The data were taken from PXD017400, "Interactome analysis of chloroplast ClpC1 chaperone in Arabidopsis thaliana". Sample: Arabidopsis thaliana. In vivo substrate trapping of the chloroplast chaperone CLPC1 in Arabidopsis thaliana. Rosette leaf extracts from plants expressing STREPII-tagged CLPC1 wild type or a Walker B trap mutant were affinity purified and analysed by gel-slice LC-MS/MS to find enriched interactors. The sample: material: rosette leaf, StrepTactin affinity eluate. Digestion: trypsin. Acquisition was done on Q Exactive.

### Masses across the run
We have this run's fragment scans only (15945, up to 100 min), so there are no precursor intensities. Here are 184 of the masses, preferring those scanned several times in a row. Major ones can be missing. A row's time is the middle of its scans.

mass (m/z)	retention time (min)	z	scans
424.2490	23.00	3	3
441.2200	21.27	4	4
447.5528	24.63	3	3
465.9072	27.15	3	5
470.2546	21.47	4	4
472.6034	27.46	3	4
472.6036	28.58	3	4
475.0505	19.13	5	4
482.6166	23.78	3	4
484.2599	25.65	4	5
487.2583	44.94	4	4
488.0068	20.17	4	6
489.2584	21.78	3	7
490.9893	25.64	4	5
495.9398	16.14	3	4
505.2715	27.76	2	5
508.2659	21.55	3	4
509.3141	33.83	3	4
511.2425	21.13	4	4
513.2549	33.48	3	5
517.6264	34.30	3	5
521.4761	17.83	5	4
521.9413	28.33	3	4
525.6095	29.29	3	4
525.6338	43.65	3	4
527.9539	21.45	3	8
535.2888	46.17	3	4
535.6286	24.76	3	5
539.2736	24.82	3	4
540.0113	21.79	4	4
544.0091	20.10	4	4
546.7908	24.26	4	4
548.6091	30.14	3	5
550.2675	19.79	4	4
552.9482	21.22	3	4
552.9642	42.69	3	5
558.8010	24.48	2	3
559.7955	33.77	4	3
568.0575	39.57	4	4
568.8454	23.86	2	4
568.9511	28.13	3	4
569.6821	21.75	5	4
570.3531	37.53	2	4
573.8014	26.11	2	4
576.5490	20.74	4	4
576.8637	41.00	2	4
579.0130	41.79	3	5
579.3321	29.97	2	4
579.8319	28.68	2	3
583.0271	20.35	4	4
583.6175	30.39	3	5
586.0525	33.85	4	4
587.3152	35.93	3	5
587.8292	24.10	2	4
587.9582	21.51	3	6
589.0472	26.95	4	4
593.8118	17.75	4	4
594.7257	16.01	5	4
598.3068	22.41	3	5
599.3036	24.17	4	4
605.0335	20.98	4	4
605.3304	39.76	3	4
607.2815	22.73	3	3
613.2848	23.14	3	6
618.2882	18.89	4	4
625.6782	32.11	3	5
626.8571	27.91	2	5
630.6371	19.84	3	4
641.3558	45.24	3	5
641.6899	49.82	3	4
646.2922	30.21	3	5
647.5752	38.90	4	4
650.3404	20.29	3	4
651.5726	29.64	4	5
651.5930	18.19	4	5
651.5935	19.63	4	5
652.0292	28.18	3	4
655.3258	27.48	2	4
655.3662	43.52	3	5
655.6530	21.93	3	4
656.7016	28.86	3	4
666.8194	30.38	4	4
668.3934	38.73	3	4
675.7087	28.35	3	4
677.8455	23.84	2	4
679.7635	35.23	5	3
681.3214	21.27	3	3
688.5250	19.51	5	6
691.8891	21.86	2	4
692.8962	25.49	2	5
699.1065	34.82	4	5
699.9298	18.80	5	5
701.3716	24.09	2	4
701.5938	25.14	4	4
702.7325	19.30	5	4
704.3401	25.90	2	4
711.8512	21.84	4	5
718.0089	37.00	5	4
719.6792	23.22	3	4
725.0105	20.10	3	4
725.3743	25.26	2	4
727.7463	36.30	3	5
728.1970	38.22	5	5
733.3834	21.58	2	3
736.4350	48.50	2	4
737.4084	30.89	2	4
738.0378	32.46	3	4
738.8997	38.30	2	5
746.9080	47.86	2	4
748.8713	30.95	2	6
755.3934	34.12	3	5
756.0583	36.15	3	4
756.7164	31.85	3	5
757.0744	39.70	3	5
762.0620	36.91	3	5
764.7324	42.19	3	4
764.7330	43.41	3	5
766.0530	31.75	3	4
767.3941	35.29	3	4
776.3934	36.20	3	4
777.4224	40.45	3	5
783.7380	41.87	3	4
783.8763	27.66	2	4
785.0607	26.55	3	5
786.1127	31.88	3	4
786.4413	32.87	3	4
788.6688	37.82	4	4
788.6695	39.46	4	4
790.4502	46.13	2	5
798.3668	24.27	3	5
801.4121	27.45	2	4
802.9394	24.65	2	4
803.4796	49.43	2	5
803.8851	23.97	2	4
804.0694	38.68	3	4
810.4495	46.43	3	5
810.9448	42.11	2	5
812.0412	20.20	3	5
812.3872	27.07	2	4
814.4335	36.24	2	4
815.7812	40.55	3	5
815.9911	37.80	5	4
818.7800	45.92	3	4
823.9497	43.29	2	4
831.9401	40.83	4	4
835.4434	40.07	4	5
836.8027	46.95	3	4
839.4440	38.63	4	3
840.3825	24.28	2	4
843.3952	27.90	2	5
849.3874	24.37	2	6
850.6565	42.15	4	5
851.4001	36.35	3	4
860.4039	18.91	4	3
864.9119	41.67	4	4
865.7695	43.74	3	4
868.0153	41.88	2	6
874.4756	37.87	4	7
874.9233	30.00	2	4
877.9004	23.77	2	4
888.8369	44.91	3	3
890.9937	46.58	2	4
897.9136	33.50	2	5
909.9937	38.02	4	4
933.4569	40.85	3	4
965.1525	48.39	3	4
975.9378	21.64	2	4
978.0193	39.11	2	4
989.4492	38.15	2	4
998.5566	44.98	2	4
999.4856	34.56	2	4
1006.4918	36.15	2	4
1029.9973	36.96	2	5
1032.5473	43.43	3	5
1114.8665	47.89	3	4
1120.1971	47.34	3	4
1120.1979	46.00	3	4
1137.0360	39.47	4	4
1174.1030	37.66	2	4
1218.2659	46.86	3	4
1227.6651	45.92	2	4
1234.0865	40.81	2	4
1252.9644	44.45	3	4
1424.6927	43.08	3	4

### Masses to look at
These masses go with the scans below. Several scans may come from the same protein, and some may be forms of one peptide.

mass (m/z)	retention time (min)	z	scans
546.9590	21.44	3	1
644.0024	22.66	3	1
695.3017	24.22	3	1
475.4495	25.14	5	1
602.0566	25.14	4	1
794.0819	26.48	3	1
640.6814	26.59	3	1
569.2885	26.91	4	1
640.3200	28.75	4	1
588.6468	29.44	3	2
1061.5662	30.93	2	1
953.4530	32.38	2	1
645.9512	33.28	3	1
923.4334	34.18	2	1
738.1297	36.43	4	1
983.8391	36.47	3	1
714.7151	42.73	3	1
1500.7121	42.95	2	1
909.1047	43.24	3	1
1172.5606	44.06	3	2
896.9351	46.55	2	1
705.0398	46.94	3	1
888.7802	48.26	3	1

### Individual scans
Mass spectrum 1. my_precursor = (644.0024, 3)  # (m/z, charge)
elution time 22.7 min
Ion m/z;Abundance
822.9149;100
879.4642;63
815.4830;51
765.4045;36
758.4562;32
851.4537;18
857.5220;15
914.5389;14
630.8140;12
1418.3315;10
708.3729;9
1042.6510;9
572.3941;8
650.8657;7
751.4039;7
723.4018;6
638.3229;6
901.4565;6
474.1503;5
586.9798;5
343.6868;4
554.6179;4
Assignments:
y4	572.3941
y6 +AD	758.4562
y7 +G	815.4830
y8 +V	914.5389
y9 +K	1042.6510
y11^2 +EE	650.8657
y12^2 +D	708.3729
y13^2 +N	765.4045
y14^2 +D	822.9149
y15^2 +L	879.4642
prec-17^3	638.3229
internal DNDE	474.1503
Suggested sequence: ATLDNDEEKVGADIVK[Carbamidomethyl]R [0.65]; anything else [0.35]

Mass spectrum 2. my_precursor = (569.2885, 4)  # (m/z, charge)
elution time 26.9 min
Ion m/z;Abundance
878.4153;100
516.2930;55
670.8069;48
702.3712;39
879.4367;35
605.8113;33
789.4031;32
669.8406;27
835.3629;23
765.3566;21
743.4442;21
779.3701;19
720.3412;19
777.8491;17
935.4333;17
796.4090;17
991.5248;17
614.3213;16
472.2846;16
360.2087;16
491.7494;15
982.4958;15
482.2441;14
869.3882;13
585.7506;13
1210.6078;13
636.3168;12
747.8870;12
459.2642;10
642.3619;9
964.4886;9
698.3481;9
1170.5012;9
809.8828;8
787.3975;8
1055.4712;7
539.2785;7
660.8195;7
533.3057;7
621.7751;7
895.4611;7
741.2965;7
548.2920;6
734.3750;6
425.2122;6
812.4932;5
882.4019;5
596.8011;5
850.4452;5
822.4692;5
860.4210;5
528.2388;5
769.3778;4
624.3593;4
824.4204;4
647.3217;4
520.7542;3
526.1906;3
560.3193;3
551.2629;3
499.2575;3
Assignments:
y4	459.2642
y5 +G	516.2930
y6 +W	702.3712
y7 +S	789.4031
b7	824.4204
b8 +A	895.4611
b9 +S	982.4958
b9^2	491.7494
b10^2 +I	548.2920
b11 +D	1210.6078
b11^2	605.8113
b12^2 +Q	669.8406
y5-17	499.2575
b9-18	964.4886
b10-18^2	539.2785
b11-18^2	596.8011
b12-18^2	660.8195
b13-18^2	734.3750
Suggested sequence: LTGK[Carbamidomethyl]HETASIDQFSWGVANR [0.35]; LTGKHE[Carbamidomethyl]TASIDQFSWGVANR [0.15]; LTGKH[Carbamidomethyl]ETASIDQFSWGVANR [0.10]; [Carbamidomethyl]-LTGKHETASIDQFSWGVANR [0.10]; anything else [0.30]
The doubt is over which residue is modified.

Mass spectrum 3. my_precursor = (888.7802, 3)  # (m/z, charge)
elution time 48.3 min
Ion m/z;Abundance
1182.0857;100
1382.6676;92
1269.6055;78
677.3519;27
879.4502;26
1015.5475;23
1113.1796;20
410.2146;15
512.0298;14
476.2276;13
Assignments:
y8	879.4502
y12	1269.6055
y13 +I	1382.6676
y22^2	1182.0857
Suggested sequence: LSTPSFGDLNHLISATMSGVTC[Carbamidomethyl]SLR [0.60]; anything else [0.40]

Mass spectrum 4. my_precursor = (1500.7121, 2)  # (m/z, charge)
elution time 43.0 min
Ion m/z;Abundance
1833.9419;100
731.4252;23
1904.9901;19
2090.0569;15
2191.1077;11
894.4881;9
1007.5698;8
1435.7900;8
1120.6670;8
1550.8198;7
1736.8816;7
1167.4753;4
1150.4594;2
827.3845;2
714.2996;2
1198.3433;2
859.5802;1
Assignments:
y6	731.4252
y7 +Y	894.4881
y8 +L	1007.5698
y9 +I	1120.6670
y12 +SEV	1435.7900
y13 +D	1550.8198
y15 +GE	1736.8816
y16 +P	1833.9419
y17 +A	1904.9901
y19 +GQ	2090.0569
y20 +T	2191.1077
b11	1167.4753
b11-17	1150.4594
Suggested sequence: WNYDGSSTGQAPGEDSEVILYPQAIFR [0.90]

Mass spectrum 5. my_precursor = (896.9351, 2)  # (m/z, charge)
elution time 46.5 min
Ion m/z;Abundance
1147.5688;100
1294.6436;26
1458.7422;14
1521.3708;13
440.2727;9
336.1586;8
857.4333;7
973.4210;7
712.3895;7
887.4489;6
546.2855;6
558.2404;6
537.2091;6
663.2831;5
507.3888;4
Assignments:
y7	887.4489
y9 +PY	1147.5688
y10 +F	1294.6436
b3 +STF	336.1586
Suggested sequence: STFYFPYWNFPPAR [0.90]

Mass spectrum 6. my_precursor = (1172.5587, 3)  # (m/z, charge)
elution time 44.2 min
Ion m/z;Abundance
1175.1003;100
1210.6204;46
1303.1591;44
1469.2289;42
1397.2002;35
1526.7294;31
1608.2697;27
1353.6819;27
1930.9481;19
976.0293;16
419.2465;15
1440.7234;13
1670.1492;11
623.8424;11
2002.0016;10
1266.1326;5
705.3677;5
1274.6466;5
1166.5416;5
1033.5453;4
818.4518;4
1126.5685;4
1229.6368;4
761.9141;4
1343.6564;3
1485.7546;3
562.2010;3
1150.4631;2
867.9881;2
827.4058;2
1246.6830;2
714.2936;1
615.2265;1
Assignments:
y3 +PFR	419.2465
y10	1246.6830
y10^2	623.8424
y11^2 +Y	705.3677
y12^2 +L	761.9141
y13^2 +I	818.4518
y14^2 +V	867.9881
y16^2 +SE	976.0293
y17^2 +D	1033.5453
y19^2 +GE	1126.5685
y20^2 +P	1175.1003
y21^2 +A	1210.6204
y22^2 +Q	1274.6466
y23^2 +G	1303.1591
y24^2 +T	1353.6819
y25^2 +S	1397.2002
y26^2 +S	1440.7234
y27^2 +G	1469.2289
y28^2 +D	1526.7294
y29^2 +Y	1608.2697
y10-17	1229.6368
y22-17^2	1266.1326
b4-17	562.2010
b11-17	1150.4631
prec-18^3	1166.5416
internal PGEDSE	615.2265
Suggested sequence: WNYDGSSTGQAPGEDSEVILYPQAIFRDPFR [0.99]

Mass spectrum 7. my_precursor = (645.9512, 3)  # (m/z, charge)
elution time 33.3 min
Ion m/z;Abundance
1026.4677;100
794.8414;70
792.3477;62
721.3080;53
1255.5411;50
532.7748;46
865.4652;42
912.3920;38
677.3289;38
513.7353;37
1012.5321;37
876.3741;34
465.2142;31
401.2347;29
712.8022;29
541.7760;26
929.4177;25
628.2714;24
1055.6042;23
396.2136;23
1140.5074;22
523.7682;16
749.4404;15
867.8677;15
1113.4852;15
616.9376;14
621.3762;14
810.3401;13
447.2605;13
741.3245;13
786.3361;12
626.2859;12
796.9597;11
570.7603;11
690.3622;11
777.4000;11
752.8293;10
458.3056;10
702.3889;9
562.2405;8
Assignments:
y5	677.3289
y6 +D	792.3477
y7 +H	929.4177
y7^2	465.2142
y8 +P	1026.4677
y8^2	513.7353
y9 +N	1140.5074
y9^2	570.7603
y10 +D	1255.5411
y10^2	628.2714
y11^2 +W	721.3080
y12^2 +F	794.8414
y13^2 +Y	876.3741
y14^3 +P	616.9376
y7-17	912.3920
y9-17^2	562.2405
y11-17^2	712.8022
y12-17^2	786.3361
y13-17^2	867.8677
Suggested sequence: SPYFWDNPHDFEPER [0.99]

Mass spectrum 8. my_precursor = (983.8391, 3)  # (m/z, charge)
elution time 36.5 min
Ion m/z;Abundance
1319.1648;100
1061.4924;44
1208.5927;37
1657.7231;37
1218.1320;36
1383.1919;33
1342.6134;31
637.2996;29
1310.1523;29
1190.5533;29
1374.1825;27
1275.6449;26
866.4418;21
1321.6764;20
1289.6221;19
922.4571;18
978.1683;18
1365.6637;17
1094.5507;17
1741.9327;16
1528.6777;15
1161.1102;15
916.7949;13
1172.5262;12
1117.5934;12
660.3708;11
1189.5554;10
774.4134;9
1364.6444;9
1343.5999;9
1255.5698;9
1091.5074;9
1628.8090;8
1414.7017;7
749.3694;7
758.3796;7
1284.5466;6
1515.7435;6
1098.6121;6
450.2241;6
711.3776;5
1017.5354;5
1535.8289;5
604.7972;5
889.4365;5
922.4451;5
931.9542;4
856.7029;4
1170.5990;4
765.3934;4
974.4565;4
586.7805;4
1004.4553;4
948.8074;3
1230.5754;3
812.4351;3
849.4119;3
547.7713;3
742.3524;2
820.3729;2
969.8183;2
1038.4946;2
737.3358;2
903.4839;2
Assignments:
y5	637.2996
y6 +K	765.3934
y7 +T	866.4418
y9 +LD	1094.5507
y10 +N	1208.5927
y10^2	604.7972
y11 +L	1321.6764
y17^2	1017.5354
y19^2 +TV	1117.5934
y20^2 +S	1161.1102
y21^2 +N	1218.1320
y22^2 +D	1275.6449
y23^2 +S	1319.1648
y24^2 +Q	1383.1919
b13	1414.7017
b14 +T	1515.7435
b14^2	758.3796
b15 +L	1628.8090
y7-17	849.4119
y23-18^2	1310.1523
y24-18^2	1374.1825
b14-18^2	749.3694
prec-17^3	978.1683
Suggested sequence: ALQSDNSTVNRVETLLNLDTKPYSDR [0.99]

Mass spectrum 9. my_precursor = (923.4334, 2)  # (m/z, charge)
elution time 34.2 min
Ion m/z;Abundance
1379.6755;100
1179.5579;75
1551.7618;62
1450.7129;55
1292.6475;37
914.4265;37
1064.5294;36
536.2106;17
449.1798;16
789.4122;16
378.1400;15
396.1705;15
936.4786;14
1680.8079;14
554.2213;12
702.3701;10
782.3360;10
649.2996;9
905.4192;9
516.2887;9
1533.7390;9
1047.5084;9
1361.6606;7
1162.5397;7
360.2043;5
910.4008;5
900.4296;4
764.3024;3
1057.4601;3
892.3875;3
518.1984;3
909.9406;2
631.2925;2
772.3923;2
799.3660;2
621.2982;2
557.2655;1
Assignments:
y3 +ANR	360.2043
y5 +GV	516.2887
y6 +W	702.3701
y7 +S	789.4122
y8 +F	936.4786
y9 +Q	1064.5294
y10 +D	1179.5579
y11 +I	1292.6475
y12 +S	1379.6755
y13 +A	1450.7129
y14 +T	1551.7618
y15 +E	1680.8079
b5	554.2213
b7 +ID	782.3360
b8 +Q	910.4008
b9 +F	1057.4601
y9-17	1047.5084
y10-17	1162.5397
y12-18	1361.6606
y14-18	1533.7390
b3-18	378.1400
b4-18	449.1798
b5-18	536.2106
b6-18	649.2996
b8-18	892.3875
prec-18^2	914.4265
Suggested sequence: [Formyl]-HETASIDQFSWGVANR [0.90]

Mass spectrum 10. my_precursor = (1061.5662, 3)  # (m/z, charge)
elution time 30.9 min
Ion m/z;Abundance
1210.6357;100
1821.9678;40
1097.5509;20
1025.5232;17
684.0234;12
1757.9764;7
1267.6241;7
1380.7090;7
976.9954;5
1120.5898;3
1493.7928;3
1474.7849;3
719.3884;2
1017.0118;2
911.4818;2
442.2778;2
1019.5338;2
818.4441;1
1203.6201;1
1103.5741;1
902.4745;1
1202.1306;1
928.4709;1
Assignments:
y17	1821.9678
y17^2	911.4818
y18^2 +M	976.9954
y19^2 +P	1025.5232
b25^2	1267.6241
b27^2 +IL	1380.7090
y17-18^2	902.4745
y19-17^2	1017.0118
Suggested sequence: LHGNVESIAVLPMGGGNSSK[Carbamidomethyl]GRDSIILTFR [0.25]; LHGNVESIAVLPMGGGNSSKGRD[Carbamidomethyl]SIILTFR [0.10]; anything else [0.65]
The doubt is over which residue is modified.

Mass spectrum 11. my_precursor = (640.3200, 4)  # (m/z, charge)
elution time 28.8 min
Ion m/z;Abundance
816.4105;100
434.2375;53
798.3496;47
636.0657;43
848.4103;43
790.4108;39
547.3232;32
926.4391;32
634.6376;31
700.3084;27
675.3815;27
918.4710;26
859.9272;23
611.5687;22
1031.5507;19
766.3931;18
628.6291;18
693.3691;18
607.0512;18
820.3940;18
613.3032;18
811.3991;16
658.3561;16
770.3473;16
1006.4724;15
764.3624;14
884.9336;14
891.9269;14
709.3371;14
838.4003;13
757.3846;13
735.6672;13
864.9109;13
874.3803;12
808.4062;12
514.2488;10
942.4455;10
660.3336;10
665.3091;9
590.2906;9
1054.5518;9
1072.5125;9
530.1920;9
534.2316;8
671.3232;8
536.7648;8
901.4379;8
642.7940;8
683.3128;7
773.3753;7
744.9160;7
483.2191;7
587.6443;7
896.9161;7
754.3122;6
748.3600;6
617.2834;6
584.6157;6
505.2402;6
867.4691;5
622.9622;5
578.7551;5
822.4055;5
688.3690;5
Assignments:
y4	434.2375
y5 +I	547.3232
y6 +Q	675.3815
y7 +D	790.4108
y8 +Q	918.4710
y9 +L	1031.5507
y13^2	766.3931
y15^3 +KT	587.6443
b4	534.2316
b6 +TY	798.3496
b7 +K	926.4391
b8^2 +T	514.2488
b10^2 +EQ	642.7940
b11^2 +D	700.3084
b12^2 +K	764.3624
b14^2 +LQ	884.9336
b14^3	590.2906
b15^2 +D	942.4455
b15^3	628.6291
b16^2 +Q	1006.4724
b16^3	671.3232
y6-17	658.3561
y7-17	773.3753
y8-17	901.4379
y13-18^2	757.3846
y14-17^2	808.4062
b8-18^2	505.2402
a6	770.3473
prec-17^4	636.0657
Suggested sequence: DFRDTYKTEQDKLQDQISTAR [0.99]

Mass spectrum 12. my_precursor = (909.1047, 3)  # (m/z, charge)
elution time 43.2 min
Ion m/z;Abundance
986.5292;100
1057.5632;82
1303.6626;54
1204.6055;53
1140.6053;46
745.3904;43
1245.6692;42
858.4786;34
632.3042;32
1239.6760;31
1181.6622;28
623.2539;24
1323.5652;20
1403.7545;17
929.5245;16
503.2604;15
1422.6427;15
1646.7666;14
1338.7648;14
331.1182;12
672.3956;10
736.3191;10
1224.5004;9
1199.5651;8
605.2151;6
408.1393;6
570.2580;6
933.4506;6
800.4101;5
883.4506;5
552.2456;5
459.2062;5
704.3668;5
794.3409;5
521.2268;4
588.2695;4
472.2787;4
Assignments:
y4	503.2604
y5 +E	632.3042
y6 +L	745.3904
y7 +L	858.4786
y9 +GA	986.5292
y10 +A	1057.5632
y11 +M[Oxidation]	1204.6055
y12 +V	1303.6626
b3 +SQD	331.1182
b6 +YEI	736.3191
b12	1224.5004
b13 +V	1323.5652
b14 +V	1422.6427
y11-64	1140.6053
y12-64	1239.6760
b5-18	605.2151
internal DYE	408.1393
internal DYEI	521.2268
Suggested sequence: SQDYEIGDGTTGVVVM[Oxidation]AGALLEQAER [0.90]

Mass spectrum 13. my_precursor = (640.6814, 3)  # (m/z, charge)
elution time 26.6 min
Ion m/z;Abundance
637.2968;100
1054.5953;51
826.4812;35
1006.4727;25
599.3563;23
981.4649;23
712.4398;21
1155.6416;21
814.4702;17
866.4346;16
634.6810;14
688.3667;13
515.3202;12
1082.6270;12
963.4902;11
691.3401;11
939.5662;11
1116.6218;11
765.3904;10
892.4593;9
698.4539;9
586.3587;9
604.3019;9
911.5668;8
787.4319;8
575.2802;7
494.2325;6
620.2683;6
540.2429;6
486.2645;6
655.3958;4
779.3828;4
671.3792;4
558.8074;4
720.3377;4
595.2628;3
Compared with scan 8, this peptide measures about 1029.47 Da lighter. Shared peaks include that scan's y5, y6 and y7. Moved by the same mass: that scan's b14 to 486.2645 (b4 here).
Assignments:
y4	540.2429
y5 +P	637.2968
y6 +K	765.3904
y7 +T	866.4346
y8 +D	981.4649
b4	486.2645
b5 +L	599.3563
b6 +L	712.4398
b7 +N	826.4812
b8 +L	939.5662
b9 +D	1054.5953
b10 +T	1155.6416
y5-17	620.2683
a8	911.5668
prec-18^3	634.6810
Suggested sequence: RVETLLNLDTKPYSDR [0.99]

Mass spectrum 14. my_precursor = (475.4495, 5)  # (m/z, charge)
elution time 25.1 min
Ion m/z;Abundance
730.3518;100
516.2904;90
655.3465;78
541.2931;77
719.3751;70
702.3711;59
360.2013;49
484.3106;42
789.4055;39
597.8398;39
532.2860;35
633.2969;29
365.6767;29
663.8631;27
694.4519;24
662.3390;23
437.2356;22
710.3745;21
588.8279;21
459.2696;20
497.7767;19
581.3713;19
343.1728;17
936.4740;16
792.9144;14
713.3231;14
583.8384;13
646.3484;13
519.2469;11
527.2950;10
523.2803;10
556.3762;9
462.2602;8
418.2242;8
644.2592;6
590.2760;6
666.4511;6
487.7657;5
Against scan 9, the neutral mass is about 527.36 Da heavier. Recurring here: scan 9's y3, y5, y6, y7 and y8.
Assignments:
y3 +ANR	360.2013
y4 +V	459.2696
y5 +G	516.2904
y6 +W	702.3711
y7 +S	789.4055
y8 +F	936.4740
b8^2	462.2602
b9^2 +A	497.7767
b10^2 +S	541.2931
b11^2 +I	597.8398
b12^2 +D	655.3465
b12^3	437.2356
b13^2 +Q	719.3751
b14^2 +F	792.9144
y3-17	343.1728
b10-18^2	532.2860
b11-18^2	588.8279
b12-18^2	646.3484
b13-18^2	710.3745
Suggested sequence: RLTGKHETASIDQFSWGVANR [0.99]
Probably co-isolated: KIEIPLPNEQSR (3+, m/z 475.27): b5 581.3713, y5 633.2969, b6 694.4519, y6 730.3518

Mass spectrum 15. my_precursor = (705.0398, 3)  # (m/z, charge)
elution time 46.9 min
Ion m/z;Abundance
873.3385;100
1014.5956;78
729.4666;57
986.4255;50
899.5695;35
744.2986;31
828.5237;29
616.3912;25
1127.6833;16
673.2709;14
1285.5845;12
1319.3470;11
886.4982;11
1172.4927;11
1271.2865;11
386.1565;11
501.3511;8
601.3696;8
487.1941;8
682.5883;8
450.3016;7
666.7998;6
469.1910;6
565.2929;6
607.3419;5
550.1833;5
Assignments:
y4	501.3511
y6 +LD	729.4666
y7 +V	828.5237
y8 +A	899.5695
y9 +D	1014.5956
y10 +I	1127.6833
b4	487.1941
b7 +EGA	744.2986
b8 +E	873.3385
b9 +L	986.4255
b12 +IDA	1285.5845
b4-18	469.1910
Suggested sequence: [Formyl]-GHYTEGAELIDAVLDVVRK [0.80]; GHYT[Formyl]EGAELIDAVLDVVRK [0.05]; anything else [0.15]
The doubt is over which residue is modified.

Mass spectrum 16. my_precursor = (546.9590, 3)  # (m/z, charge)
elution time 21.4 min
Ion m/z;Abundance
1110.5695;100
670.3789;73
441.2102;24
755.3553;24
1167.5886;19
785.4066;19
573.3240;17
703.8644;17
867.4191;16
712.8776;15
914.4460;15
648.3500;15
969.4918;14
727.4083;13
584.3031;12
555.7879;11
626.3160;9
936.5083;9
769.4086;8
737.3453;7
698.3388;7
Assignments:
y5	573.3240
y6 +P	670.3789
y7 +D	785.4066
y8 +E	914.4460
y10 +PV	1110.5695
y10^2	555.7879
y11^2 +K[Carbamidomethyl]	648.3500
y12^2 +E	712.8776
y13^2 +I	769.4086
b8	969.4918
y12-18^2	703.8644
Suggested sequence: TIEK[Carbamidomethyl]PVEDPSELPK [0.65]; TIE[Carbamidomethyl]KPVEDPSELPK [0.05]; anything else [0.30]
The doubt is over which residue is modified.

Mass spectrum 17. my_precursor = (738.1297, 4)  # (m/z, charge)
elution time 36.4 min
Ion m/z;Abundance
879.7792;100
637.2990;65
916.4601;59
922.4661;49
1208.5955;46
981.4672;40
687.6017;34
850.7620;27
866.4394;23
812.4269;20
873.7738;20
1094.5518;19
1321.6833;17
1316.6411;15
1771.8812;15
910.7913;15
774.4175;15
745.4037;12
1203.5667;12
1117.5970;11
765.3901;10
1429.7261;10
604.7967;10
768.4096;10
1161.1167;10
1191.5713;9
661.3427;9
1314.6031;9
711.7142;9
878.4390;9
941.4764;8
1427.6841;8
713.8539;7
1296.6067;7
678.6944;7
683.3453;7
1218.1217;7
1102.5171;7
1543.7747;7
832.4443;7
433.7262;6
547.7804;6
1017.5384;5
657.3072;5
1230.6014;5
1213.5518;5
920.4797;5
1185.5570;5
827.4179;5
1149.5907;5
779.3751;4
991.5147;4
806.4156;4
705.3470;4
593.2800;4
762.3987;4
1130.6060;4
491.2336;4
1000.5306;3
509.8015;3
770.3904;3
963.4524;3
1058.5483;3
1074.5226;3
The same neutral mass as scan 8, in a different charge state and at about the same time. The peaks in common include scan 8's y9, y10, y10^2, y11, y17^2, y19^2, y20^2 and y21^2.
Assignments:
y5	637.2990
y6 +K	765.3901
y7 +T	866.4394
y7^2	433.7262
y8 +D	981.4672
y8^2	491.2336
y9 +L	1094.5518
y9^2	547.7804
y10 +N	1208.5955
y10^2	604.7967
y11 +L	1321.6833
y11^2	661.3427
y13^2 +TL	768.4096
y17^2	1017.5384
y17^3	678.6944
y18^3 +V	711.7142
y19^2 +T	1117.5970
y19^3	745.4037
y20^2 +S	1161.1167
y20^3	774.4175
y21^2 +N	1218.1217
y21^3	812.4269
y22^3 +D	850.7620
y23^3 +S	879.7792
y24^3 +Q	922.4661
y8-18	963.4524
y10-17	1191.5713
y18-17^2	1058.5483
Suggested sequence: ALQSDNSTVNRVETLLNLDTKPYSDR [0.99]

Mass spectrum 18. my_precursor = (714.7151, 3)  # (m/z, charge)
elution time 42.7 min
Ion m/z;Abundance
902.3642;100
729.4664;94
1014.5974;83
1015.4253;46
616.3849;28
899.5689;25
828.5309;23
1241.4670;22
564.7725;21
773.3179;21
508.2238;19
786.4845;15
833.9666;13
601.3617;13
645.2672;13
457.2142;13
Assignments:
y5	616.3849
y6 +L	729.4664
y7 +V	828.5309
y8 +A	899.5689
y9 +D	1014.5974
b5	645.2672
b7 +GA	773.3179
b8 +E	902.3642
b9^2 +L	508.2238
b10^2 +I	564.7725
Suggested sequence: [Carbamidomethyl]-GHYTEGAELIDAVLDVVRK [0.35]; GHYTE[Carbamidomethyl]GAELIDAVLDVVRK [0.15]; GH[Carbamidomethyl]YTEGAELIDAVLDVVRK [0.15]; anything else [0.35]
The doubt is over which residue is modified.

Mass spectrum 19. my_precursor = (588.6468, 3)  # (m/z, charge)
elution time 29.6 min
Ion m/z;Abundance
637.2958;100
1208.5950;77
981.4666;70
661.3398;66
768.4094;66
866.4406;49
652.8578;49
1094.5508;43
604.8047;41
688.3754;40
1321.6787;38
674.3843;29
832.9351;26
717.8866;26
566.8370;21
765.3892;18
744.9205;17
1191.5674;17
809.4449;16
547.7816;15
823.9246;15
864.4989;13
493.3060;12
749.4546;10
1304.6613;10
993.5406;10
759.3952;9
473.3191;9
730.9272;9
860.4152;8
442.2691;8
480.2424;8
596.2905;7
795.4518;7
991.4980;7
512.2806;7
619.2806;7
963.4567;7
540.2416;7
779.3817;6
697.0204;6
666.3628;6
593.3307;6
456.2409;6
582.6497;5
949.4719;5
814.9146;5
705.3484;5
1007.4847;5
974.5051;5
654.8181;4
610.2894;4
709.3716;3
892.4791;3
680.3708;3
Relative to scan 13, the neutral mass is about 156.10 Da lighter. Recurring here: scan 13's y4, y5, y6, y7 and y8.
Assignments:
y4	540.2416
y5 +P	637.2958
y6 +K	765.3892
y7 +T	866.4406
y8 +D	981.4666
y9 +L	1094.5508
y9^2	547.7816
y10 +N	1208.5950
y10^2	604.8047
y11 +L	1321.6787
y11^2	661.3398
y12^2 +L	717.8866
y13^2 +T	768.4094
y14^2 +E	832.9351
y5-18	619.2806
y8-18	963.4567
y10-17	1191.5674
y10-17^2	596.2905
y11-17	1304.6613
y12-17^2	709.3716
y14-18^2	823.9246
internal TLLN	442.2691
Suggested sequence: VETLLNLDTKPYSDR [0.99]

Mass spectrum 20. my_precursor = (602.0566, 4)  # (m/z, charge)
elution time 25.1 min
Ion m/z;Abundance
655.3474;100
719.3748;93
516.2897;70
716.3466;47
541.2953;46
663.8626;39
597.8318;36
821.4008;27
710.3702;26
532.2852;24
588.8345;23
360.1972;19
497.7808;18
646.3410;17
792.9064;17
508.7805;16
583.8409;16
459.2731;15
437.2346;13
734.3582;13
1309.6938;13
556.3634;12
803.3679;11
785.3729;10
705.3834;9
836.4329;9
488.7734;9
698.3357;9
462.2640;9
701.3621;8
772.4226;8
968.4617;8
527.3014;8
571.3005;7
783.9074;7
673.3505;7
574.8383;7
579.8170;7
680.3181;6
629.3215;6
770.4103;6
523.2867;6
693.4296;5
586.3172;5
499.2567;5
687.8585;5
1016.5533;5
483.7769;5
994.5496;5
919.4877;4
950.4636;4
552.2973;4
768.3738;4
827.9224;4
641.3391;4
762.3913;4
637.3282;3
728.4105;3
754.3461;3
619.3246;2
Relative to scan 14, the neutral mass is about 31.99 Da heavier. Shared peaks include that scan's b11^2, b12^2, b12^3, b13^2, b14^2, y3, y4 and y5. Moved by the same mass: that scan's y6 to 734.3582, y7 to 821.4008, y8 to 968.4617.
Assignments:
y3 +ANR	360.1972
y4 +V	459.2731
y5 +G	516.2897
y6 +W[Dioxidation]	734.3582
y7 +S	821.4008
y8 +F	968.4617
b5	556.3634
b8^2 +HET	462.2640
b9 +A	994.5496
b9^2	497.7808
b10^2 +S	541.2953
b11^2 +I	597.8318
b12 +D	1309.6938
b12^2	655.3474
b12^3	437.2346
b13^2 +Q	719.3748
b14^2 +F	792.9064
b15^2 +S	836.4329
y5-17	499.2567
y7-18	803.3679
y8-18	950.4636
b9-18^2	488.7734
b10-18^2	532.2852
b11-18^2	588.8345
b12-18^2	646.3410
b13-18^2	710.3702
b14-18^2	783.9074
b15-17^2	827.9224
Suggested sequence: RLTGKHETASIDQFSW[Dioxidation]GVANR [0.90]

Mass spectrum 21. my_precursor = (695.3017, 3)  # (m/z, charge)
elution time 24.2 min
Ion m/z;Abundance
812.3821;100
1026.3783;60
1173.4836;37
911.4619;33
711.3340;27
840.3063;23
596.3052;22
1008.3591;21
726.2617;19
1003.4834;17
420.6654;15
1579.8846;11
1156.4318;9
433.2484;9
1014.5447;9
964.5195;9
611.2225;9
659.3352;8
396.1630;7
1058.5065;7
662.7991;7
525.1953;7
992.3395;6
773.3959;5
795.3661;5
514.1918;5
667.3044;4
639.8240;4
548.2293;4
Assignments:
y4	433.2484
y5 +Y	596.3052
y6 +D	711.3340
y7 +T	812.3821
y8 +V	911.4619
y9 +F	1058.5065
b4	525.1953
b6 +SN	726.2617
b7 +N	840.3063
b7^2	420.6654
b9 +AD	1026.3783
y7-17	795.3661
b9-18	1008.3591
b10-17	1156.4318
Suggested sequence: EHEESNNADFVTDYTNAK [0.99]

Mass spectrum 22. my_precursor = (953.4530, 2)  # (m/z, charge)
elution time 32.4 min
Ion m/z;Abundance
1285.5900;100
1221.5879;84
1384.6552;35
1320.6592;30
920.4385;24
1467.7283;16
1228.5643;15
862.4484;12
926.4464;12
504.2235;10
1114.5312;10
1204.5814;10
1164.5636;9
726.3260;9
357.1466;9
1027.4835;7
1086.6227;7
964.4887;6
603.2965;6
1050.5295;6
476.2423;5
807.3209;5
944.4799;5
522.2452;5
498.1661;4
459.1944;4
Assignments:
y5	726.3260
y7 +SI	926.4464
y8 +T	1027.4835
y9 +S	1114.5312
y10 +N	1228.5643
y11 +G	1285.5900
y12 +V	1384.6552
b5	522.2452
y7-64	862.4484
y9-64	1050.5295
y10-64	1164.5636
y11-64	1221.5879
y12-64	1320.6592
y13-64	1467.7283
b5-18	504.2235
b6-18	603.2965
Suggested sequence: MAATFVGNSTSIQEM[Oxidation]FR [0.90]

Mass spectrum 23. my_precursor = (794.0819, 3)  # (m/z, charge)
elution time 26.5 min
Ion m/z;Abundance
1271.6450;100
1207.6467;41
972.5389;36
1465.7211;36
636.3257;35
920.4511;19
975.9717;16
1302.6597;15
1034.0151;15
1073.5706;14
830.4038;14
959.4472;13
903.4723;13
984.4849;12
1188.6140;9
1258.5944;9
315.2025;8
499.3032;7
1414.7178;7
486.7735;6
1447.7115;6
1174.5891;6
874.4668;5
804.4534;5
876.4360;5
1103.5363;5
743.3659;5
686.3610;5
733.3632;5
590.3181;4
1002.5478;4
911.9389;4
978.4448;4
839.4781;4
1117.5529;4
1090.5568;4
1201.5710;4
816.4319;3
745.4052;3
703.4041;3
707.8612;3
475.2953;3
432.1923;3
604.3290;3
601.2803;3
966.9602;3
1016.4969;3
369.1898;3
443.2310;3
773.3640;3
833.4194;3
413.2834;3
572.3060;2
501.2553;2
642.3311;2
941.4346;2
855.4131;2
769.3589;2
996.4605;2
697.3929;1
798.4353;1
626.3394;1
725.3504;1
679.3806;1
Assignments:
y4	475.2953
y5 +D	590.3181
y6 +I	703.4041
y7 +T	804.4534
y9 +PA	972.5389
y9^2	486.7735
y10 +T	1073.5706
y11 +D	1188.6140
y12 +N	1302.6597
y13 +Y	1465.7211
y13^2	733.3632
y15^2 +TV	833.4194
y17^2 +SS	920.4511
y18^2 +Q	984.4849
y19^2 +V	1034.0151
y20^2 +I	1090.5568
b4	413.2834
b8	816.4319
b21^2	1117.5529
y5-18	572.3060
y6-17	686.3610
y13-18	1447.7115
y17-17^2	911.9389
y18-17^2	975.9717
b7-18	697.3929
b8-18	798.4353
b11-18	1174.5891
Suggested sequence: VTIVQSSTVYNDTPATIDKAEK [0.85]; VTIVQSSTVYNDTPATLDKAEK [0.15]
These differ only by I and L, which have the same mass.
Probably co-isolated: NTVPGDVSAM[Oxidation]VPGGIR (2+, m/z 793.41): y5 499.3032, y7 745.4052, y9 903.4723, y10 1002.5478, y13 1271.6450

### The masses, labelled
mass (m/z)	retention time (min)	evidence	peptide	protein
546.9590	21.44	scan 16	TIEK[Carbamidomethyl]PVEDPSELPK (uncertain)	GLN2, if the peptide is right
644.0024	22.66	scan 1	ATLDNDEEKVGADIVK[Carbamidomethyl]R (uncertain)	CPN60B1, if the peptide is right
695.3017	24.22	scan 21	EHEESNNADFVTDYTNAK	YTH domain-containing family protein (A0A384LL64)
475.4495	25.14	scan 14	RLTGKHETASIDQFSWGVANR	GLN2
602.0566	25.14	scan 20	RLTGKHETASIDQFSW[Dioxidation]GVANR	GLN2
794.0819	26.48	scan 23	VTIVQSSTVYNDTPATIDKAEK	NIT1 (or a close relative)
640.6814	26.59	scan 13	RVETLLNLDTKPYSDR	GLN2
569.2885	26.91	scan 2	LTGK[Carbamidomethyl]HETASIDQFSWGVANR (only a guess)	GLN2, if the peptide is right
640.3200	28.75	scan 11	DFRDTYKTEQDKLQDQISTAR	CHLI1
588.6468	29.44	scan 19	VETLLNLDTKPYSDR	GLN2
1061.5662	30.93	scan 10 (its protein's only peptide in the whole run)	LHGNVESIAVLPMGGGNSSK[Carbamidomethyl]GRDSIILTFR (only a guess)	CPSF160, if the peptide is right (rests on one peptide)
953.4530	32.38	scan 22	MAATFVGNSTSIQEM[Oxidation]FR	TUBB5
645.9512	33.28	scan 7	SPYFWDNPHDFEPER	CYP97B3
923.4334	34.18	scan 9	[Formyl]-HETASIDQFSWGVANR	GLN2
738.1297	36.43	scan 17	ALQSDNSTVNRVETLLNLDTKPYSDR	GLN2
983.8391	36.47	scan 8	ALQSDNSTVNRVETLLNLDTKPYSDR	GLN2
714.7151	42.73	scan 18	[Carbamidomethyl]-GHYTEGAELIDAVLDVVRK (only a guess)	TUBB5 (or a close relative), if the peptide is right
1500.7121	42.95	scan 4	WNYDGSSTGQAPGEDSEVILYPQAIFR	GLN2
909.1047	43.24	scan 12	SQDYEIGDGTTGVVVM[Oxidation]AGALLEQAER	CCT5
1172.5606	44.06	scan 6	WNYDGSSTGQAPGEDSEVILYPQAIFRDPFR	GLN2
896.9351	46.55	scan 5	STFYFPYWNFPPAR	CYP97B3
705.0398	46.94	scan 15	[Formyl]-GHYTEGAELIDAVLDVVRK (site uncertain)	TUBB5 (or a close relative)
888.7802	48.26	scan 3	LSTPSFGDLNHLISATMSGVTC[Carbamidomethyl]SLR (uncertain)	TUBB5 (or a close relative), if the peptide is right

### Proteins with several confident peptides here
- Scans 4, 6, 8, 9, 13, 14, 17, 19 and 20: 7 peptides of Glutamine synthetase, chloroplastic/mitochondrial (GLN2, Q43127). These scans cover residues 51-76, 111-141 and 349-369 of its 430 residues. Scans 2 and 16 may belong here too.
- Scans 5 and 7: 2 peptides of Cytochrome P450 97B3, chloroplastic (CYP97B3, O23365). These scans cover residues 267-280 and 465-479 of its 580 residues.
- Scans 15 and 22: 2 peptides of Tubulin beta-5 chain (TUBB5, P29513). These scans cover residues 105-123 and 364-380 of its 449 residues. 1 of the peptides could also come from a close relative. Scans 3 and 18 may belong here too.